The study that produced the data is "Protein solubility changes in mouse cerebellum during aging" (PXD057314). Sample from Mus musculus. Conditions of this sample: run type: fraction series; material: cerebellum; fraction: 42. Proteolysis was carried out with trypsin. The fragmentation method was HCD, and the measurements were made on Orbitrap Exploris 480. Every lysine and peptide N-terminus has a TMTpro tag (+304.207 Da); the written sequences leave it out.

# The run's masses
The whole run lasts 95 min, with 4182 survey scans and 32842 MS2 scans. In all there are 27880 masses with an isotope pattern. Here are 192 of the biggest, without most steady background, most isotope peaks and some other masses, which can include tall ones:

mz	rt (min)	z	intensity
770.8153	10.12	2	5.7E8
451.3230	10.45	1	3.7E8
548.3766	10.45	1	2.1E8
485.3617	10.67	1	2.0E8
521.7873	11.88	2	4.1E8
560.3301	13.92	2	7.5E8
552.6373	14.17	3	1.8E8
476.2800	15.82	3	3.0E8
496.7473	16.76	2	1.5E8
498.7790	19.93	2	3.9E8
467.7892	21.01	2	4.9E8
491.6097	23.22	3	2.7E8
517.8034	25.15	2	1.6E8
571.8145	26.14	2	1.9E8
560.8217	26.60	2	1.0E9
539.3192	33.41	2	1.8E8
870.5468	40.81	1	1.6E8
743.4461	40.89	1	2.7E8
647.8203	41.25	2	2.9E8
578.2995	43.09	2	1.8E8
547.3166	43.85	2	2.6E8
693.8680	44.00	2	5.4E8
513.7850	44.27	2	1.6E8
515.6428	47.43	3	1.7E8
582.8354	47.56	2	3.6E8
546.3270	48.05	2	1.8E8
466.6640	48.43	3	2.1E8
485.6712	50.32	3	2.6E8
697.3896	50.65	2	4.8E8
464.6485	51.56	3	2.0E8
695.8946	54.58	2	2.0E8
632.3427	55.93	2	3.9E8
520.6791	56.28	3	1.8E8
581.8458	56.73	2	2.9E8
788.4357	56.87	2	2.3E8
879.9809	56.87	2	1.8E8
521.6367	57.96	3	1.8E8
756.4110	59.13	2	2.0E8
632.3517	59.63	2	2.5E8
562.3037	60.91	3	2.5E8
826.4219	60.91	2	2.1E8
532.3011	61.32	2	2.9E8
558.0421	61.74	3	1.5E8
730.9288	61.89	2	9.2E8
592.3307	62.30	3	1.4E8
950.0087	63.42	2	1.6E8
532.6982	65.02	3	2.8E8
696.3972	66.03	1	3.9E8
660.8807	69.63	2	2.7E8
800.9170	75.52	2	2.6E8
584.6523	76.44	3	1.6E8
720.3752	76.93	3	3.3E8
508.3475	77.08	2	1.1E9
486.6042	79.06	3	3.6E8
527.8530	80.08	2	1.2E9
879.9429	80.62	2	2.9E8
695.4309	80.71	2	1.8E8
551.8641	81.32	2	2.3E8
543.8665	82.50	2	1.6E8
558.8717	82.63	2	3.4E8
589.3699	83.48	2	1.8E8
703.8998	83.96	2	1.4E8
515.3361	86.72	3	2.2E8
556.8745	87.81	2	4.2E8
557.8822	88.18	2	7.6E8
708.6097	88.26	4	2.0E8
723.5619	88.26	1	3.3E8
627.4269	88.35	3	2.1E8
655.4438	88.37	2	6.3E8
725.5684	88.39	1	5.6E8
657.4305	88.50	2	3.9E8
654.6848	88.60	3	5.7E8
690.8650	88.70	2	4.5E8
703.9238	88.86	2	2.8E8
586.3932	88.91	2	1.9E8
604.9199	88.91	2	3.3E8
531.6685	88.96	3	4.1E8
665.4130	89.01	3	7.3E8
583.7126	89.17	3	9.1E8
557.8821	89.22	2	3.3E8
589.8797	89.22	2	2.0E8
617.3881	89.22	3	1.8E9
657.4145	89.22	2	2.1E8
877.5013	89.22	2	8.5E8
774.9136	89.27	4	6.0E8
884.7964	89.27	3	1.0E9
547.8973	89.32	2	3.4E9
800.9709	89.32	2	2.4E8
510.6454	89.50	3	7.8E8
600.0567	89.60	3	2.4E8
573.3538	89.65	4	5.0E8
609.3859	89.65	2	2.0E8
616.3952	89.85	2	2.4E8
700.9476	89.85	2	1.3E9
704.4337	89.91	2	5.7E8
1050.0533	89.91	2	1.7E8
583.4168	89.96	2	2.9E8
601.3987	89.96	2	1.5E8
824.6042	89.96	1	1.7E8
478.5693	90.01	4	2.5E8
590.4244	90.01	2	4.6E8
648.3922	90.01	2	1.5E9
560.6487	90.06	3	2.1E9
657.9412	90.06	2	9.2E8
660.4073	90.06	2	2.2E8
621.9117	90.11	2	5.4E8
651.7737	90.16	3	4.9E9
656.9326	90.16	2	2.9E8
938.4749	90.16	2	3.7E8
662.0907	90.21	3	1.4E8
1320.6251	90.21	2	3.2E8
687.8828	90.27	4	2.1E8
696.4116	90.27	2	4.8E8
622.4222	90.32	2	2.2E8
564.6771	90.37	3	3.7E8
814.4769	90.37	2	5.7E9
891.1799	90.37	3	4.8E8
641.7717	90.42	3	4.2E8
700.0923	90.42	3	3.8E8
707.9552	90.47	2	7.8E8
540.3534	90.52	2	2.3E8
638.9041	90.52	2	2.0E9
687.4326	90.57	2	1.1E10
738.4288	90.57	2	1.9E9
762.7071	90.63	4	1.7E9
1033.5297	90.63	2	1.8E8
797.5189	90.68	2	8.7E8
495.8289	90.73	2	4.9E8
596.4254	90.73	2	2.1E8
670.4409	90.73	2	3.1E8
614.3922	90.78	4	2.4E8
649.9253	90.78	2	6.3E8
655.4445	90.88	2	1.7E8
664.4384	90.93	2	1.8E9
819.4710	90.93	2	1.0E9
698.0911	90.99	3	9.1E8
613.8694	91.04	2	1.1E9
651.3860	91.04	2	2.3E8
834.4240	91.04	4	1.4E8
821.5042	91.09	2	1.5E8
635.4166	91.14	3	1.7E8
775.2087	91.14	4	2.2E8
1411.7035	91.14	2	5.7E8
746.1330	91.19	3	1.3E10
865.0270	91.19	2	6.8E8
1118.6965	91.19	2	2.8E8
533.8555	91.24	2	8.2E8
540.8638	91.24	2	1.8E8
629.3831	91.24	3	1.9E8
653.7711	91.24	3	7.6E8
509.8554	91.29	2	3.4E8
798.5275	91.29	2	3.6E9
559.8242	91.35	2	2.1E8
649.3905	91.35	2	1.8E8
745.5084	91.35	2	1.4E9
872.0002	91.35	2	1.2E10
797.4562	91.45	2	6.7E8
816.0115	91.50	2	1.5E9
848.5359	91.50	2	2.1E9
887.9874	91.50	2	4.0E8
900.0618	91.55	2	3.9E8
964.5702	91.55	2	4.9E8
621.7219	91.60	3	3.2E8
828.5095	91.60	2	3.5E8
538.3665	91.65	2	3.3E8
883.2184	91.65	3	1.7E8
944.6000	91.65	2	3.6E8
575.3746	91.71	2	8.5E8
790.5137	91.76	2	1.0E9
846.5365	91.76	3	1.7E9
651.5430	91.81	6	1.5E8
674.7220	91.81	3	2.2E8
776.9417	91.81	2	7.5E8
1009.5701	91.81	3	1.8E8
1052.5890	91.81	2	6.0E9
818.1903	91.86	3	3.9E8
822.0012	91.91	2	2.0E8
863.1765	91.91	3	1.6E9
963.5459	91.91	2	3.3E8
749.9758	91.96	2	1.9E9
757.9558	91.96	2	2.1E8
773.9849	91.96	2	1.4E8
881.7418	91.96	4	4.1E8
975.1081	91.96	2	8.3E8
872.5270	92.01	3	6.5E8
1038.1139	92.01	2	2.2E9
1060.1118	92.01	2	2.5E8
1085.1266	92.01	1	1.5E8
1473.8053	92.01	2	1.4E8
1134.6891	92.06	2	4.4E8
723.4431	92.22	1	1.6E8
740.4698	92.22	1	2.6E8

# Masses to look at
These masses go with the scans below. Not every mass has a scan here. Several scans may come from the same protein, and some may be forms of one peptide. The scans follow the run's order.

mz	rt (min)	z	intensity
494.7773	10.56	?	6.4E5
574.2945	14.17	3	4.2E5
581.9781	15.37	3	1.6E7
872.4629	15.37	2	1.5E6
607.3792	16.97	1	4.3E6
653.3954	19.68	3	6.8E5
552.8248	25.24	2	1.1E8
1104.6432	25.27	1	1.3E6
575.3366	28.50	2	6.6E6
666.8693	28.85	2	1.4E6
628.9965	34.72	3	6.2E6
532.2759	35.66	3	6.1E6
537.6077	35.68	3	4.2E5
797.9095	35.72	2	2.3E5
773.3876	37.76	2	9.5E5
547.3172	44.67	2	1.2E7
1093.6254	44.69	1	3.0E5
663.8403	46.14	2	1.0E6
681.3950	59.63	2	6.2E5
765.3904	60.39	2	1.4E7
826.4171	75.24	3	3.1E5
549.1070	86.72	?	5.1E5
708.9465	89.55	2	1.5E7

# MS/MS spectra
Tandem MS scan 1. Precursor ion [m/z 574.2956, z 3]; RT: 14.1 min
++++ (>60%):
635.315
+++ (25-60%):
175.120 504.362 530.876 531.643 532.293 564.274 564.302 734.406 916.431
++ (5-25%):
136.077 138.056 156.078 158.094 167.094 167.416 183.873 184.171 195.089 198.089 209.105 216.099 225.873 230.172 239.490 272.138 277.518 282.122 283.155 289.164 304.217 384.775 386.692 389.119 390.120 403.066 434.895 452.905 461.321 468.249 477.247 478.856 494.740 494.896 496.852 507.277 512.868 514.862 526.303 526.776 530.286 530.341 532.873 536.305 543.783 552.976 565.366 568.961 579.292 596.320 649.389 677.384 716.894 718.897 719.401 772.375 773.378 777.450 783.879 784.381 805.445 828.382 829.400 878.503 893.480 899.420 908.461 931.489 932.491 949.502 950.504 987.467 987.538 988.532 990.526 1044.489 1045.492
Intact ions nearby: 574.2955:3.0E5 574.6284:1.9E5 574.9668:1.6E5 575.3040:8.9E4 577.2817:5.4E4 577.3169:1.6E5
Match: SDGLGASGHASSTNR 99%
From: BTB/POZ domain-containing protein 8 (Btbd8, D3YUB6)
Matched peaks: y6 = 635.32 | y1 = 175.12 | b3 = 564.30 | y5 = 564.27 | b5 = 734.41 | y9 = 916.43 | y2 = 289.16 | b8 M+1 = 950.50 | y8 = 829.40 | b4 = 677.38 | b8 = 949.50 | b2 = 507.28 | y11 M+1 = 1045.49 | internal GH-CO = 167.09 | y7++ = 386.69 | y11 = 1044.49 | b6 = 805.45 | internal HA = 209.11 | y2-NH3 = 272.14 | y4 = 477.25 | a4 = 649.39 | y1-NH3 = 158.09 | b9++ = 543.78 | internal GH = 195.09 | internal SGH = 282.12 | y7 = 772.38 | b8-H2O M+1 = 932.49 | b8-H2O = 931.49 | internal TN-H2O = 198.09 | y10 = 987.47 | a6 = 777.45 | a3 = 536.31 | internal TN = 216.10

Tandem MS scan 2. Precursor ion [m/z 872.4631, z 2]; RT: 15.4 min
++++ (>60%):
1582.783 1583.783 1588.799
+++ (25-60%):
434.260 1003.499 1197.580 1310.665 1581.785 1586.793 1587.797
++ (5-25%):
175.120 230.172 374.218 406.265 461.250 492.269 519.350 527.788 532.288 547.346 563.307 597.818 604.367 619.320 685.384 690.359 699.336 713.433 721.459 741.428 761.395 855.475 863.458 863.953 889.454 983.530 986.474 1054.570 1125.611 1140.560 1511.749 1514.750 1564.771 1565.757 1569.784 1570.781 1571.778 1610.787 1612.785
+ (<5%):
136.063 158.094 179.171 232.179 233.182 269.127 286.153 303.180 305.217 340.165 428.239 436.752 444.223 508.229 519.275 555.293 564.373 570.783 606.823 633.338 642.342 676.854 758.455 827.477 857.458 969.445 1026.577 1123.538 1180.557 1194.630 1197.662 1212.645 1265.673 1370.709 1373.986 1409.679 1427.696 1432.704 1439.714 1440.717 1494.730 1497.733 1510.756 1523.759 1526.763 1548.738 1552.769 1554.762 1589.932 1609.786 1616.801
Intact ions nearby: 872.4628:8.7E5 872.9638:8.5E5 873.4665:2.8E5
Match: ELGHNQAASASAQR 99%
From: Nuclear mitotic apparatus protein 1 (Numa1, E9Q7G0)
Matched peaks: b1 = 434.26 | y12 = 1197.58 | y13 = 1310.67 | y10 = 1003.50 | y1 = 175.12 | b3 = 604.37 | y8 = 761.40 | y11 = 1140.56 | p-NH3++ = 863.95 | b2 = 547.35 | b4 = 741.43 | p-H2O++ = 863.46 | y7 = 690.36 | y9 = 889.45 | b5 = 855.48 | y6 = 619.32 | b7++ = 527.79 | a4 = 713.43 | b6 = 983.53 | a1 = 406.27 | b8++ = 563.31 | y4 = 461.25 | b8 = 1125.61 | y5 = 532.29 | y10-NH3 = 986.47 | b9-H2O++ = 597.82 | y3 = 374.22 | b7 = 1054.57 | a2 = 519.35 | b9++ = 606.82 | y2-NH3 = 286.15 | tag ion = 305.22 | b10-H2O++ = 633.34 | y11-NH3 = 1123.54 | y2 = 303.18 | y1-NH3 = 158.09 | b10++ = 642.34 | a7 = 1026.58 | y4-NH3 = 444.22 | y11++ = 570.78 | y12-NH3 = 1180.56 | b9 = 1212.65 | b13-NH3 = 1552.77 | b11-H2O++ = 676.85 | a5 = 827.48 | b10-H2O = 1265.67 | b9-H2O = 1194.63 | b7-NH3++ = 519.28 | b11 = 1370.71

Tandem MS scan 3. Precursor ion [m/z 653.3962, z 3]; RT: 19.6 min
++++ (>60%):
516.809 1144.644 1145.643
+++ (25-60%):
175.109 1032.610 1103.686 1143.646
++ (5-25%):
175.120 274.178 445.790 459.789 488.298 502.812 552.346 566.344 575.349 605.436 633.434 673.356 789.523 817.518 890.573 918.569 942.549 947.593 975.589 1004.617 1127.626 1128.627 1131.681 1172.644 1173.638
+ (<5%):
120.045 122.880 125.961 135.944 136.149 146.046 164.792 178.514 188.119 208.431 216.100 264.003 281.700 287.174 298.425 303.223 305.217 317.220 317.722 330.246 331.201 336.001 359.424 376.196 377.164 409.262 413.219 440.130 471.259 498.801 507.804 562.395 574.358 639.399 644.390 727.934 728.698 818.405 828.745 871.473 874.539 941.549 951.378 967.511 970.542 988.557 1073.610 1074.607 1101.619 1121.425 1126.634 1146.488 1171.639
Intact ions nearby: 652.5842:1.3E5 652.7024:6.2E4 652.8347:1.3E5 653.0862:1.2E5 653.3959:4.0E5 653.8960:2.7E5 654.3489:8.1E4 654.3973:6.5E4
Match: IVQATTLLTM(+15.99)DK 85%
From: Afadin (Afdn, Q9QZQ1)
Matched peaks: y2 = 566.34 | b6 = 918.57 | b5 = 817.52 | tag ion = 305.22

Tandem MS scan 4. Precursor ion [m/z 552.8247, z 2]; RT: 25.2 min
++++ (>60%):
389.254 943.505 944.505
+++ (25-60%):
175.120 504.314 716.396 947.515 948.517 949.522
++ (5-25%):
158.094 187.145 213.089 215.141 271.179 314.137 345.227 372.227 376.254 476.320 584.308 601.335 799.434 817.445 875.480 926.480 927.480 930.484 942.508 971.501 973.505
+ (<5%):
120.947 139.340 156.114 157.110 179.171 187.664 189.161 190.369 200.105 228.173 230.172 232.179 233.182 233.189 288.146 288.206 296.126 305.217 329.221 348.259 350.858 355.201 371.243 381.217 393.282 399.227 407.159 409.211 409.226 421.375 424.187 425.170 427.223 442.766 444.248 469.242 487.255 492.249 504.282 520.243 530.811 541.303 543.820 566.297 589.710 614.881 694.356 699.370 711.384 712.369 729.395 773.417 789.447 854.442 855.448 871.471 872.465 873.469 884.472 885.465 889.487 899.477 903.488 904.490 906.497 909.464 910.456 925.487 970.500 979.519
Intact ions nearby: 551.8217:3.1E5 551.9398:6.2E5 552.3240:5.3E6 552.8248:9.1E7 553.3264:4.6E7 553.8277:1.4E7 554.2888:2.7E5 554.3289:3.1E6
Match: AQPDTLR 99%
From: Rho-related GTP-binding protein RhoG (Rhog, P84096)
Matched peaks: y3 = 389.25 | y1 = 175.12 | b2 = 504.31 | b4 = 716.40 | y5-NH3 = 584.31 | b1 = 376.25 | y5 = 601.34 | internal PDT = 314.14 | b5 = 817.45 | y1-NH3 = 158.09 | y2-NH3 = 271.18 | b5-H2O = 799.43 | y3-NH3 = 372.23 | a2 = 476.32 | internal PDT-H2O = 296.13 | y4-NH3 = 487.26 | y2 = 288.21 | y6-NH3 = 712.37 | y6 = 729.40 | p-H2O++ = 543.82 | y3-H2O = 371.24 | internal PDTL = 427.22 | y4 = 504.28 | a1 = 348.26 | tag ion = 305.22 | b4-NH3 = 699.37 | y6-H2O = 711.38 | a5 = 789.45 | y1-H2O = 157.11

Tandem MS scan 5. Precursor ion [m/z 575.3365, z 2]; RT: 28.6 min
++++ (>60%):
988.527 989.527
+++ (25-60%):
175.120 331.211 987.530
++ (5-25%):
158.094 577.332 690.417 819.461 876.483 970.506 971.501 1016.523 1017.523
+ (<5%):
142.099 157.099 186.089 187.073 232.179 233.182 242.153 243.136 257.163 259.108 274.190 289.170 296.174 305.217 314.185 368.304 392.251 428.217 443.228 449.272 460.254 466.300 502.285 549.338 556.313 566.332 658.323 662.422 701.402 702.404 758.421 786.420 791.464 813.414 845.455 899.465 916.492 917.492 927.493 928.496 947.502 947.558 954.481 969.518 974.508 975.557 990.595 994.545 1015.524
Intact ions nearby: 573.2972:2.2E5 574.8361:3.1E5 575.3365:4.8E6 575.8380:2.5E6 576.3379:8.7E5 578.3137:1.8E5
Match: SGQIEGVR 99%
From: PH-interacting protein (Phip, F8VQ93) (or a close relative)
Matched peaks: y3 = 331.21 | y1 = 175.12 | b3 = 577.33 | b4 = 690.42 | b5 = 819.46 | y1-NH3 = 158.09 | b6 = 876.48 | y3-NH3 = 314.19 | y7 = 758.42 | y4 = 460.25 | a3 = 549.34 | a4 = 662.42 | y4-NH3 = 443.23 | b2 = 449.27 | a7 = 947.56 | y2-NH3 = 257.16 | p-H2O++ = 566.33 | y2 = 274.19 | y5-NH3 = 556.31 | tag ion = 305.22 | a5 = 791.46 | internal GQIE = 428.22 | b1 = 392.25 | b7 = 975.56 | y6 = 701.40

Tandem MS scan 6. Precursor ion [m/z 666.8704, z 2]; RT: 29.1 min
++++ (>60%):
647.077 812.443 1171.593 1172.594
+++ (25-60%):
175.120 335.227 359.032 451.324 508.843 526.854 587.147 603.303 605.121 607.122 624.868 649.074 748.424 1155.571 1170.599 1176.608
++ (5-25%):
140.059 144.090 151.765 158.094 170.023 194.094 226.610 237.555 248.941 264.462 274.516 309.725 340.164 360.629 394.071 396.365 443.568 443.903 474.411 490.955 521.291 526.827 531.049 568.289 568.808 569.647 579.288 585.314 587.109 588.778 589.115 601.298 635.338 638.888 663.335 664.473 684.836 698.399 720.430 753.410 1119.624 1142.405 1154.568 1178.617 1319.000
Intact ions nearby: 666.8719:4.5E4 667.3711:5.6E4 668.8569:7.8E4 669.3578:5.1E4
Match: TDNLPNQAR 98%
From: Polypyrimidine tract-binding protein 3 (Ptbp3, Q8BHD7)
Matched peaks: y7 = 812.44 | y1 = 175.12 | b4 = 748.42 | y1-NH3 = 158.09 | b3 = 635.34 | y5-NH3 = 568.29 | y5 = 585.31 | a4 = 720.43 | y6 = 698.40 | b2 = 521.29

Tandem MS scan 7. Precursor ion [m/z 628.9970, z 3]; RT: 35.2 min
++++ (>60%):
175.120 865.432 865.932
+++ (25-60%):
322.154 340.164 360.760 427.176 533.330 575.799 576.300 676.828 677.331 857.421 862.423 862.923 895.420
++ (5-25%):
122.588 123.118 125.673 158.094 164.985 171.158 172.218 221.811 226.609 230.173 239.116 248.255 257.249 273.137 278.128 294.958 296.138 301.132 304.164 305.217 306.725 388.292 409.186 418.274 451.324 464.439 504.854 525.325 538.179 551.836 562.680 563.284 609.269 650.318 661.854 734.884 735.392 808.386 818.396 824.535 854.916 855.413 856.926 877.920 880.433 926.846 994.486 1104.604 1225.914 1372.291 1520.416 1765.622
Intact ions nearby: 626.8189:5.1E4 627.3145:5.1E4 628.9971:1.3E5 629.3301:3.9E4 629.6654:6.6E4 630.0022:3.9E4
Match: LDSDRVSSASSTAER 99%
From: Afadin (Afdn, Q9QZQ1)
Matched peaks: y1 = 175.12 | y13++ M+1 = 677.33 | y13++ = 676.83 | y11++ M+1 = 576.30 | y9 = 895.42 | y11++ = 575.80 | b2 = 533.33 | tag ion = 305.22 | y8 = 808.39 | y6 = 650.32 | y1-NH3 = 158.09 | b4 = 735.39 | y10 = 994.49 | b10++ = 661.85 | y2 = 304.16 | y5 = 563.28 | y5-H2O++ = 273.14

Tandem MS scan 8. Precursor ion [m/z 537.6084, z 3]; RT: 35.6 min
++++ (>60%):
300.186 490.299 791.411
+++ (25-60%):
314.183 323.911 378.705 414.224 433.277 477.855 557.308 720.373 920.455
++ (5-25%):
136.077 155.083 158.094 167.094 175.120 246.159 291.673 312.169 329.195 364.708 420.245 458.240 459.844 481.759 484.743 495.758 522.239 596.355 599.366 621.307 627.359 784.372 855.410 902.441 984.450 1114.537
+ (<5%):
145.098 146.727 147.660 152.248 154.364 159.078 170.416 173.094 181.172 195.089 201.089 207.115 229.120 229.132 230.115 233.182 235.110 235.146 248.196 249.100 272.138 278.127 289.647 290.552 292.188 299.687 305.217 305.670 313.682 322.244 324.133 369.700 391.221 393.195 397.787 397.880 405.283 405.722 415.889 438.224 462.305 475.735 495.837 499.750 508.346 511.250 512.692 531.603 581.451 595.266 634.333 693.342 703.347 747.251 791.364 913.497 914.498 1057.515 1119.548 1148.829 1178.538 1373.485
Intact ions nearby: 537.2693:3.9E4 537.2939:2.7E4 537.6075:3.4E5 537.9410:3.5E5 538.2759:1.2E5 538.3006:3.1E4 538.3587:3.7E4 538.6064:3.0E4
Match: QGHEAYVEM(+15.99)AR 99%
From: PH-interacting protein (Phip, F8VQ93)
Matched peaks: b2 = 490.30 | y7-CH4SO = 791.41 | b3++ = 314.18 | b4++ = 378.71 | b5++ = 414.22 | y6-CH4SO = 720.37 | y8-CH4SO = 920.46 | y5-CH4SO = 557.31 | b1 = 433.28 | y1 = 175.12 | y4-CH4SO = 458.24 | Y immonium = 136.08 | y3-CH4SO = 329.20 | b3 = 627.36 | y4 = 522.24 | y6 = 784.37 | y1-NH3 = 158.09 | y7 = 855.41 | y10-CH4SO = 1114.54 | y5 = 621.31 | b6++ = 495.76 | a3 = 599.37 | y8 = 984.45 | y2 = 246.16 | y2-NH3 = 229.13 | internal GHE = 324.13 | b4-H2O++ = 369.70 | tag ion = 305.22 | y3 = 393.20 | y9-CH4SO = 1057.52 | a1 = 405.28 | b3-NH3++ = 305.67 | a2 = 462.31 | p-H2O+++ = 531.60 | y10 = 1178.54

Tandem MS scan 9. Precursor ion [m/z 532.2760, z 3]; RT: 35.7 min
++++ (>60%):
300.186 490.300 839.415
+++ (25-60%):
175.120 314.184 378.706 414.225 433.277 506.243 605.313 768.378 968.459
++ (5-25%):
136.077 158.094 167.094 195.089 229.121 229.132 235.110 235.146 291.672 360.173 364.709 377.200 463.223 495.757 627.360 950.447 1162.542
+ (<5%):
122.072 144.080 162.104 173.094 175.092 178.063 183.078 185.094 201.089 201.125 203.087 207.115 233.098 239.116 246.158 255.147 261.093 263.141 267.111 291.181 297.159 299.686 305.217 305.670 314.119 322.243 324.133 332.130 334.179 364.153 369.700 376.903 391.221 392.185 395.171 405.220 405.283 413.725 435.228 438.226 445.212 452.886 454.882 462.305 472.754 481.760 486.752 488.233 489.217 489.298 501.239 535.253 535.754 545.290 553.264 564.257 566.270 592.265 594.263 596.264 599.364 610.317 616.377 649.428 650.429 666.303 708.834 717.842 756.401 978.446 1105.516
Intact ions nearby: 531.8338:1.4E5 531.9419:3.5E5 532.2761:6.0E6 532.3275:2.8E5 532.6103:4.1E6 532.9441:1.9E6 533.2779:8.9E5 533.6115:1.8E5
Relative to scan 8, the neutral mass is about 16.00 Da lighter. Recurring here: scan 8's b2, b3, b3++, b4++, b5++, b6++, y1 and y2. Shifted by that mass: scan 8's y3 to 377.20, y4 to 506.24, y5 to 605.31, y6 to 768.38, y7 to 839.42.
Match: QGHEAYVEMAR 99%
From: PH-interacting protein (Phip, F8VQ93)
Matched peaks: b2 = 490.30 | y7 = 839.42 | b4++ = 378.71 | b3++ = 314.18 | y6 = 768.38 | y8 = 968.46 | y5 = 605.31 | y1 = 175.12 | b1 = 433.28 | b5++ = 414.23 | y4 = 506.24 | y3 = 377.20 | Y immonium = 136.08 | internal GH-CO = 167.09 | b3 = 627.36 | y2-NH3 = 229.13 | y8-H2O = 950.45 | y10 = 1162.54 | y3-NH3 = 360.17 | internal VE = 229.12 | y1-NH3 = 158.09 | b6++ = 495.76 | internal EAYV = 463.22 | internal GH = 195.09 | internal AY = 235.11 | internal YV-CO = 235.15 | y2 = 246.16 | a3 = 599.36 | internal YVE = 392.19 | internal GHE = 324.13 | a1 = 405.28 | internal HE = 267.11 | internal GHEA = 395.17 | a2 = 462.31 | b4-H2O++ = 369.70 | internal EA = 201.09 | y9 = 1105.52 | internal HE-CO = 239.12 | internal EAY = 364.15 | internal AYV = 334.18 | y4-H2O = 488.23 | internal YV = 263.14 | internal AY-CO = 207.12 | internal MA = 203.09 | internal EM-CO = 233.10 | y9++ = 553.26 | y4-NH3 = 489.22 | internal VE-CO = 201.13 | b4 = 756.40 | internal EM = 261.09 | internal EA-H2O = 183.08 | tag ion = 305.22 | b6-H2O++ = 486.75 | b5-H2O++ = 405.22 | internal MA-CO = 175.09 | internal EMA = 332.13 | internal EMA-H2O = 314.12 | internal EA-CO = 173.09 | b3-NH3++ = 305.67 | b7++ = 545.29

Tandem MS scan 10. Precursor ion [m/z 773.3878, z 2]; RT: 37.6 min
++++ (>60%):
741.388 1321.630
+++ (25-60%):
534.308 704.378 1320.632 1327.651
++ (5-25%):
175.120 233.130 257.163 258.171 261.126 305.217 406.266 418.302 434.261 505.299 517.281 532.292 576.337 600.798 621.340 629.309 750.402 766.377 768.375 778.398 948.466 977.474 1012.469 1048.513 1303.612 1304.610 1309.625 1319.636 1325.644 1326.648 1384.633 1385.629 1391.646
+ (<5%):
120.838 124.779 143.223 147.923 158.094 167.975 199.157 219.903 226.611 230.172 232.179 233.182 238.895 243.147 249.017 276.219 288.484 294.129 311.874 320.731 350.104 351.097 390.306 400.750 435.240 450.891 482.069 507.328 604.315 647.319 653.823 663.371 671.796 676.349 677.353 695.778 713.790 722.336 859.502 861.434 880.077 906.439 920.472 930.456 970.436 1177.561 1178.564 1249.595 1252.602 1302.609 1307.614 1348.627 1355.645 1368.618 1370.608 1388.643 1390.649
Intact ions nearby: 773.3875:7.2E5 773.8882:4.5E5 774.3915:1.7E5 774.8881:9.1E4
Match: EAASDM(+15.99)SPYVR 99%
From: AP-3 complex subunit beta-2 (Ap3b2, Q9JME5)
Matched peaks: p-CH4SO++ = 741.39 | y6-CH4SO = 704.38 | y4 = 534.31 | y1 = 175.12 | b5 = 778.40 | y10-CH4SO = 1048.51 | b1 = 434.26 | a5 = 750.40 | y4-NH3 = 517.28 | b2 = 505.30 | y6 = 768.38 | y5 = 621.34 | b7-CH4SO = 948.47 | b3 = 576.34 | a1 = 406.27 | tag ion = 305.22 | b7 = 1012.47 | y9-CH4SO = 977.47 | y2-NH3 = 257.16 | b4 = 663.37 | y8-CH4SO = 906.44 | y1-NH3 = 158.09 | y5-NH3 = 604.32 | y8 = 970.44 | b6-CH4SO = 861.43 | internal SDM(+15.99) = 350.10

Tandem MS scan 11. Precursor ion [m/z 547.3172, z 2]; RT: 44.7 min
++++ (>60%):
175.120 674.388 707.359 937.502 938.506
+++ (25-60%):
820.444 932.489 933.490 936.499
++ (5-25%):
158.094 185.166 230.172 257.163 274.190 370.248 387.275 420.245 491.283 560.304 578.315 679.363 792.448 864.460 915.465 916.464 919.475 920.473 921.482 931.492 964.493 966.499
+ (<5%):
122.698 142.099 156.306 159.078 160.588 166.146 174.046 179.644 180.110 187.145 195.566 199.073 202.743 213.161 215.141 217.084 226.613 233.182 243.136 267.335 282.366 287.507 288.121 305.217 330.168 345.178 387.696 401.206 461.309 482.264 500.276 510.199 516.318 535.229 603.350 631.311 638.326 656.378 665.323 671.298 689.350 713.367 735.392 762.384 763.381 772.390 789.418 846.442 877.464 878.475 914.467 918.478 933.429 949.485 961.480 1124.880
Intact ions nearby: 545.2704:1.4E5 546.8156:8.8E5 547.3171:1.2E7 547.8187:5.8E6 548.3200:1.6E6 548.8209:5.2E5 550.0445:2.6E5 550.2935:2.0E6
Match: DASELVR 99%
From: NAD(P)H oxidoreductase RTN4IP1, mitochondrial (Rtn4ip1, Q924D0)
Matched peaks: y6 = 674.39 | y1 = 175.12 | b4 = 707.36 | b5 = 820.44 | y3 = 387.28 | y1-NH3 = 158.09 | b3 = 578.32 | y2-NH3 = 257.16 | b1 = 420.25 | b2 = 491.28 | a4 = 679.36 | a5 = 792.45 | y2 = 274.19 | b3-H2O = 560.30 | y3-NH3 = 370.25 | internal LV-CO = 185.17 | internal ASEL = 401.21 | y5 = 603.35 | internal SE = 217.08 | internal LV = 213.16 | internal ASE = 288.12 | y4 = 516.32 | y6-H2O = 656.38 | b4-H2O = 689.35 | internal SEL = 330.17 | internal EL-CO = 215.14 | tag ion = 305.22 | internal EL = 243.14 | internal AS = 159.08 | internal SE-H2O = 199.07

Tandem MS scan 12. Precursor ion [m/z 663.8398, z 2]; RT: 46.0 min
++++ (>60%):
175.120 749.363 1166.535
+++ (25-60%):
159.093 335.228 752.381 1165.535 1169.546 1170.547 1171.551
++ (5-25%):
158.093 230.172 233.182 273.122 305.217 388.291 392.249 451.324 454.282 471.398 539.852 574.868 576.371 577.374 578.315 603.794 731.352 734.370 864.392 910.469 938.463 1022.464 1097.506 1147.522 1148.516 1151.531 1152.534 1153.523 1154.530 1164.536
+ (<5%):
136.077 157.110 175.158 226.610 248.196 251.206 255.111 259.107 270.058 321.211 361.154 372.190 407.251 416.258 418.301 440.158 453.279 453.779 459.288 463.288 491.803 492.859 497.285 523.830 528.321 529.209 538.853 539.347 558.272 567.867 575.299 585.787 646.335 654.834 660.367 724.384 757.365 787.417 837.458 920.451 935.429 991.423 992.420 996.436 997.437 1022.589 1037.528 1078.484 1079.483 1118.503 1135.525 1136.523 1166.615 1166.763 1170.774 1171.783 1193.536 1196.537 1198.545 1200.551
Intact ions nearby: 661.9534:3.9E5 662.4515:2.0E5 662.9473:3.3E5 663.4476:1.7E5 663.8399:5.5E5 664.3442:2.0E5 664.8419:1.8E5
Match: SADSSWVDR 99%
From: Transmembrane protein 144 (Tmem144, Q8VEH0)
Matched peaks: y1 = 175.12 | y6 = 749.36 | W immonium = 159.09 | b5 = 752.38 | b3 = 578.32 | b5-H2O = 734.37 | tag ion = 305.22 | y2-NH3 = 273.12 | b6 = 938.46 | y7 = 864.39 | b1 = 392.25 | y1-NH3 = 158.09 | a6 = 910.47 | y6-H2O = 731.35 | y3-NH3 = 372.19 | y4 = 575.30 | p-H2O++ = 654.83 | b6-H2O = 920.45 | y8 = 935.43 | y4-NH3 = 558.27 | internal SSW = 361.15 | b7 = 1037.53 | b2 = 463.29 | a5 = 724.38 | y1-H2O = 157.11

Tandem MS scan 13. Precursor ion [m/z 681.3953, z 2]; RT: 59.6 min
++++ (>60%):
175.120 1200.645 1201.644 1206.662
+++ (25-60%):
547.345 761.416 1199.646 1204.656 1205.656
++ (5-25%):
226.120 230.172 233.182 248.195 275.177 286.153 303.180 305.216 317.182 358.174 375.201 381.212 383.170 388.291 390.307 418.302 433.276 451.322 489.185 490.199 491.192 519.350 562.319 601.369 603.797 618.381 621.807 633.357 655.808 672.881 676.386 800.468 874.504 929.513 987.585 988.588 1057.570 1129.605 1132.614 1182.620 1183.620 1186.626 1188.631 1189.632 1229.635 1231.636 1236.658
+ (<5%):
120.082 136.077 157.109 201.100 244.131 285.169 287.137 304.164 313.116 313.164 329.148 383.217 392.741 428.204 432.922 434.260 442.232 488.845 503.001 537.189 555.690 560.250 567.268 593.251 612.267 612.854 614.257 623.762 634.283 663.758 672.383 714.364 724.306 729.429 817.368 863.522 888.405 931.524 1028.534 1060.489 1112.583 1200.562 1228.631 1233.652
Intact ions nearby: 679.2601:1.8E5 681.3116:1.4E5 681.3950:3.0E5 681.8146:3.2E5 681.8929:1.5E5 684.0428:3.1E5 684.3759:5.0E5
Match: QEAQLLAER 99%
From: Nuclear mitotic apparatus protein 1 (Numa1, E9Q7G0)
Matched peaks: y1 = 175.12 | b4 = 761.42 | y7 = 800.47 | b5 = 874.50 | tag ion = 305.22 | y8 = 929.51 | y2-H2O = 286.15 | b3 = 633.36 | b2 = 562.32 | b1 = 433.28 | y5 = 601.37 | b6 M+1 = 988.59 | b6 = 987.59 | p-NH3++ = 672.88 | y3 = 375.20 | y3-NH3 = 358.17 | y2 = 304.16 | y2-NH3 = 287.14 | internal EAQ = 329.15 | y6 = 729.43 | p-H2O++ = 672.38 | y1-H2O = 157.11 | internal EAQL = 442.23

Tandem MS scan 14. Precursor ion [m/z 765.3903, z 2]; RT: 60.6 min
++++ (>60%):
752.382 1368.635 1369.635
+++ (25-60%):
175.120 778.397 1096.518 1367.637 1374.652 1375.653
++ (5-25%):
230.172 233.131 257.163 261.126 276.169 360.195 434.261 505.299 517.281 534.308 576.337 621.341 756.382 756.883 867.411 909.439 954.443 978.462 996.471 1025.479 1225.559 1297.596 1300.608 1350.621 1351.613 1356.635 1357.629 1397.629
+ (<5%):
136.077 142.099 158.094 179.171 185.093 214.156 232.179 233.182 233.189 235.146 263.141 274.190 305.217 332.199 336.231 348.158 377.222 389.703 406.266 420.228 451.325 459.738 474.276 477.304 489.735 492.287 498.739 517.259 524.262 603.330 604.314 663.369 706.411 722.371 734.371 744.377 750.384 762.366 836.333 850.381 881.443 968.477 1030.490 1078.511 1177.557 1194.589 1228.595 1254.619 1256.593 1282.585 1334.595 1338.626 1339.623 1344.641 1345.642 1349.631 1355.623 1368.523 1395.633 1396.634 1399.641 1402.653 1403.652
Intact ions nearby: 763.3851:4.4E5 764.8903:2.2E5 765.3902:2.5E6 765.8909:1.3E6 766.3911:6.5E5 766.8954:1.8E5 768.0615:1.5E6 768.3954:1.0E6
Relative to scan 10, the neutral mass is about 15.99 Da lighter. Shared peaks include scan 10's b1, b2, b3, b4, b5, y1, y4 and y5. Moved by the same mass: that scan's b7 to 996.47, y6 to 752.38, y8 to 954.44.
Match: EAASDMSPYVR 99%
From: AP-3 complex subunit beta-2 (Ap3b2, Q9JME5)
Matched peaks: y6 = 752.38 | y1 = 175.12 | b5 = 778.40 | y10 = 1096.52 | y4-NH3 = 517.28 | b7 = 996.47 | b1 = 434.26 | y4 = 534.31 | b7-H2O = 978.46 | b6 = 909.44 | internal PY = 261.13 | y2-NH3 = 257.16 | b2 = 505.30 | b3 = 576.34 | internal PY-CO = 233.13 | y8 = 954.44 | y9 = 1025.48 | y5 = 621.34 | internal PYV = 360.20 | p-NH3++ = 756.88 | y7 = 867.41 | p-H2O++ = 756.38 | a1 = 406.27 | y2 = 274.19 | b4 = 663.37 | tag ion = 305.22 | y5-NH3 = 604.31 | Y immonium = 136.08 | y1-NH3 = 158.09 | y6-H2O = 734.37 | b9 = 1256.59 | internal SPY = 348.16 | y3-NH3 = 420.23 | a7 = 968.48 | a9 = 1228.60 | y7-NH3 = 850.38 | y5-H2O = 603.33 | a2 = 477.30 | internal SP = 185.09 | y10-H2O = 1078.51 | a6 = 881.44 | internal YV = 263.14 | internal YV-CO = 235.15

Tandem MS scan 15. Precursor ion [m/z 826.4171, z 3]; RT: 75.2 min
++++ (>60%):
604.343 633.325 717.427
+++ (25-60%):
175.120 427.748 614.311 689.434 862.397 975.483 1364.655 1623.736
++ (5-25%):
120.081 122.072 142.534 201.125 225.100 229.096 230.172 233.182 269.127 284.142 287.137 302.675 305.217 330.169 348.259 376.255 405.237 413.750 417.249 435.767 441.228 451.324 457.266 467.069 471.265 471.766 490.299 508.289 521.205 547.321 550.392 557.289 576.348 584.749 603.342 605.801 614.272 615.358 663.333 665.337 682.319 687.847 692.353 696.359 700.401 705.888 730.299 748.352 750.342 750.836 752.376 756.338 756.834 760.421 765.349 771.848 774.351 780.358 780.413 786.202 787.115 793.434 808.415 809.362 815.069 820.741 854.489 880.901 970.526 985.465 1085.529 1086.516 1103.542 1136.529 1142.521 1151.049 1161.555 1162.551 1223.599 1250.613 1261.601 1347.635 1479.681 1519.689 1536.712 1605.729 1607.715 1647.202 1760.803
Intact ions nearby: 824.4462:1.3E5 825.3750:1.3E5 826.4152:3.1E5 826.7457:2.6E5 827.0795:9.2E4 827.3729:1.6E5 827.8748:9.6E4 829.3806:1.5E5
Match: ANNLHSGDNFQLNDSEIER 90%
From: Oxysterol-binding protein-related protein 8 (Osbpl8, B9EJ86)
Matched peaks: b3 = 604.34 | b4 = 717.43 | y5 = 633.33 | y1 = 175.12 | y8 = 975.48 | y14 = 1623.74 | a4 = 689.43 | b5++ = 427.75 | b9++ = 614.31 | y7 = 862.40 | y11 = 1364.66 | y9 = 1103.54 | y13 = 1536.71 | b2 = 490.30 | b1 = 376.26 | a3 = 576.35 | y3 = 417.25 | tag ion = 305.22 | y6 = 748.35 | b10++ = 687.85 | y14-H2O = 1605.73 | b5 = 854.49 | y15 = 1760.80 | b8++ = 557.29 | y10 = 1250.61 | b9-NH3++ = 605.80 | b6++ M+1 = 471.77 | b6++ = 471.27 | y13-NH3 = 1519.69 | y9-NH3 = 1086.52 | y11-NH3 = 1347.64 | b12++ = 808.42 | p-NH3+++ = 820.74 | a1 = 348.26 | internal SEI = 330.17 | internal HS = 225.10 | y17-H2O++ = 985.47 | y2-NH3 = 287.14 | y15++ = 880.90 | y9-H2O = 1085.53 | y12 = 1479.68 | b4-NH3 = 700.40 | internal NN = 229.10 | F immonium = 120.08

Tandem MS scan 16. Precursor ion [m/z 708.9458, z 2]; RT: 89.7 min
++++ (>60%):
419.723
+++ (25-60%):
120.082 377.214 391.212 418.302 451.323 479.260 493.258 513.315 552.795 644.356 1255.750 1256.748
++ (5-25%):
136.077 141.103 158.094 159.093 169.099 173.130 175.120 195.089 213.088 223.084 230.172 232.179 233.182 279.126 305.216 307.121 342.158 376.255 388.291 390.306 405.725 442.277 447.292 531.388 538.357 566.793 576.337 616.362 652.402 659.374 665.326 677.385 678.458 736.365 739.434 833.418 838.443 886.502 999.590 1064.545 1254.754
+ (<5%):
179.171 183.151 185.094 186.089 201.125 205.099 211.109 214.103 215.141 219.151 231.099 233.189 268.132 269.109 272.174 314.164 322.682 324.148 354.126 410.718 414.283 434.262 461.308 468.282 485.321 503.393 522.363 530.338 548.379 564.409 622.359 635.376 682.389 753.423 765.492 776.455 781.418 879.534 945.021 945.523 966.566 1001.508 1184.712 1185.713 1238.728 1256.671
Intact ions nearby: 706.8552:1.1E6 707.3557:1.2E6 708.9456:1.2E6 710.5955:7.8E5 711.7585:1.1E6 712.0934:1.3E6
Match: LIFSNSK 99%
From: PH-interacting protein (Phip, F8VQ93)
Matched peaks: F immonium = 120.08 | b1 = 418.30 | y1 = 451.32 | tag ion = 305.22 | b2 = 531.39 | y5 = 886.50 | y4 = 739.43 | a1 = 390.31 | b3 = 678.46 | y6 = 999.59 | y3 = 652.40 | y2 = 538.36 | b5 = 879.53 | b4 = 765.49 | y3-NH3 = 635.38 | b6 = 966.57 | a2 = 503.39

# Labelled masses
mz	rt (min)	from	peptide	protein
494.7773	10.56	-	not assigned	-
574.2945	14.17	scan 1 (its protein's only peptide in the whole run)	SDGLGASGHASSTNR	Btbd8 (rests on one peptide)
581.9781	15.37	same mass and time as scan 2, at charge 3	ELGHNQAASASAQR	Numa1
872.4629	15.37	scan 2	ELGHNQAASASAQR	Numa1
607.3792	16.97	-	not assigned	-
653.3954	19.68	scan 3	IVQATTLLTM(+15.99)DK	Afdn
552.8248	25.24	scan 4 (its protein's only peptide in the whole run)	AQPDTLR	Rhog (rests on one peptide)
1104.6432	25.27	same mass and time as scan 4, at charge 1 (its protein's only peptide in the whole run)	AQPDTLR	Rhog (rests on one peptide)
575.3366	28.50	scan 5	SGQIEGVR	Phip (or a close relative)
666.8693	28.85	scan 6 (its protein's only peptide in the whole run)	TDNLPNQAR	Ptbp3 (rests on one peptide)
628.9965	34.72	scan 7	LDSDRVSSASSTAER	Afdn
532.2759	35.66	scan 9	QGHEAYVEMAR	Phip
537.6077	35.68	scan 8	QGHEAYVEM(+15.99)AR	Phip
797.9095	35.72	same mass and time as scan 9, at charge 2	QGHEAYVEMAR	Phip
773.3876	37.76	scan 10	EAASDM(+15.99)SPYVR	Ap3b2
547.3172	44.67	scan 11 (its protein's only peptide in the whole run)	DASELVR	Rtn4ip1 (rests on one peptide)
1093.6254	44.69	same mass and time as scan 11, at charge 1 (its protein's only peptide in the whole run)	DASELVR	Rtn4ip1 (rests on one peptide)
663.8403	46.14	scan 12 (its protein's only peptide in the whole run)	SADSSWVDR	Tmem144 (rests on one peptide)
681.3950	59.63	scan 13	QEAQLLAER	Numa1
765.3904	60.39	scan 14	EAASDMSPYVR	Ap3b2
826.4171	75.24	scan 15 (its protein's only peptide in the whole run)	ANNLHSGDNFQLNDSEIER	Osbpl8 (rests on one peptide)
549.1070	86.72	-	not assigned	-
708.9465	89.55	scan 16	LIFSNSK	Phip

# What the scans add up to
- Scans 2 and 13: 2 peptides of Nuclear mitotic apparatus protein 1 (Numa1, E9Q7G0). These scans cover residues 444-452 and 1173-1186 of its 2094 residues.
- Scans 3 and 7: 2 peptides of Afadin (Afdn, Q9QZQ1). These scans cover residues 555-569 and 846-857 of its 1820 residues.
- Scans 5, 8, 9 and 16: 3 peptides of PH-interacting protein (Phip, F8VQ93). These scans cover residues 692-699, 969-979 and 1387-1393 of its 1821 residues. 1 of the peptides could also come from a close relative.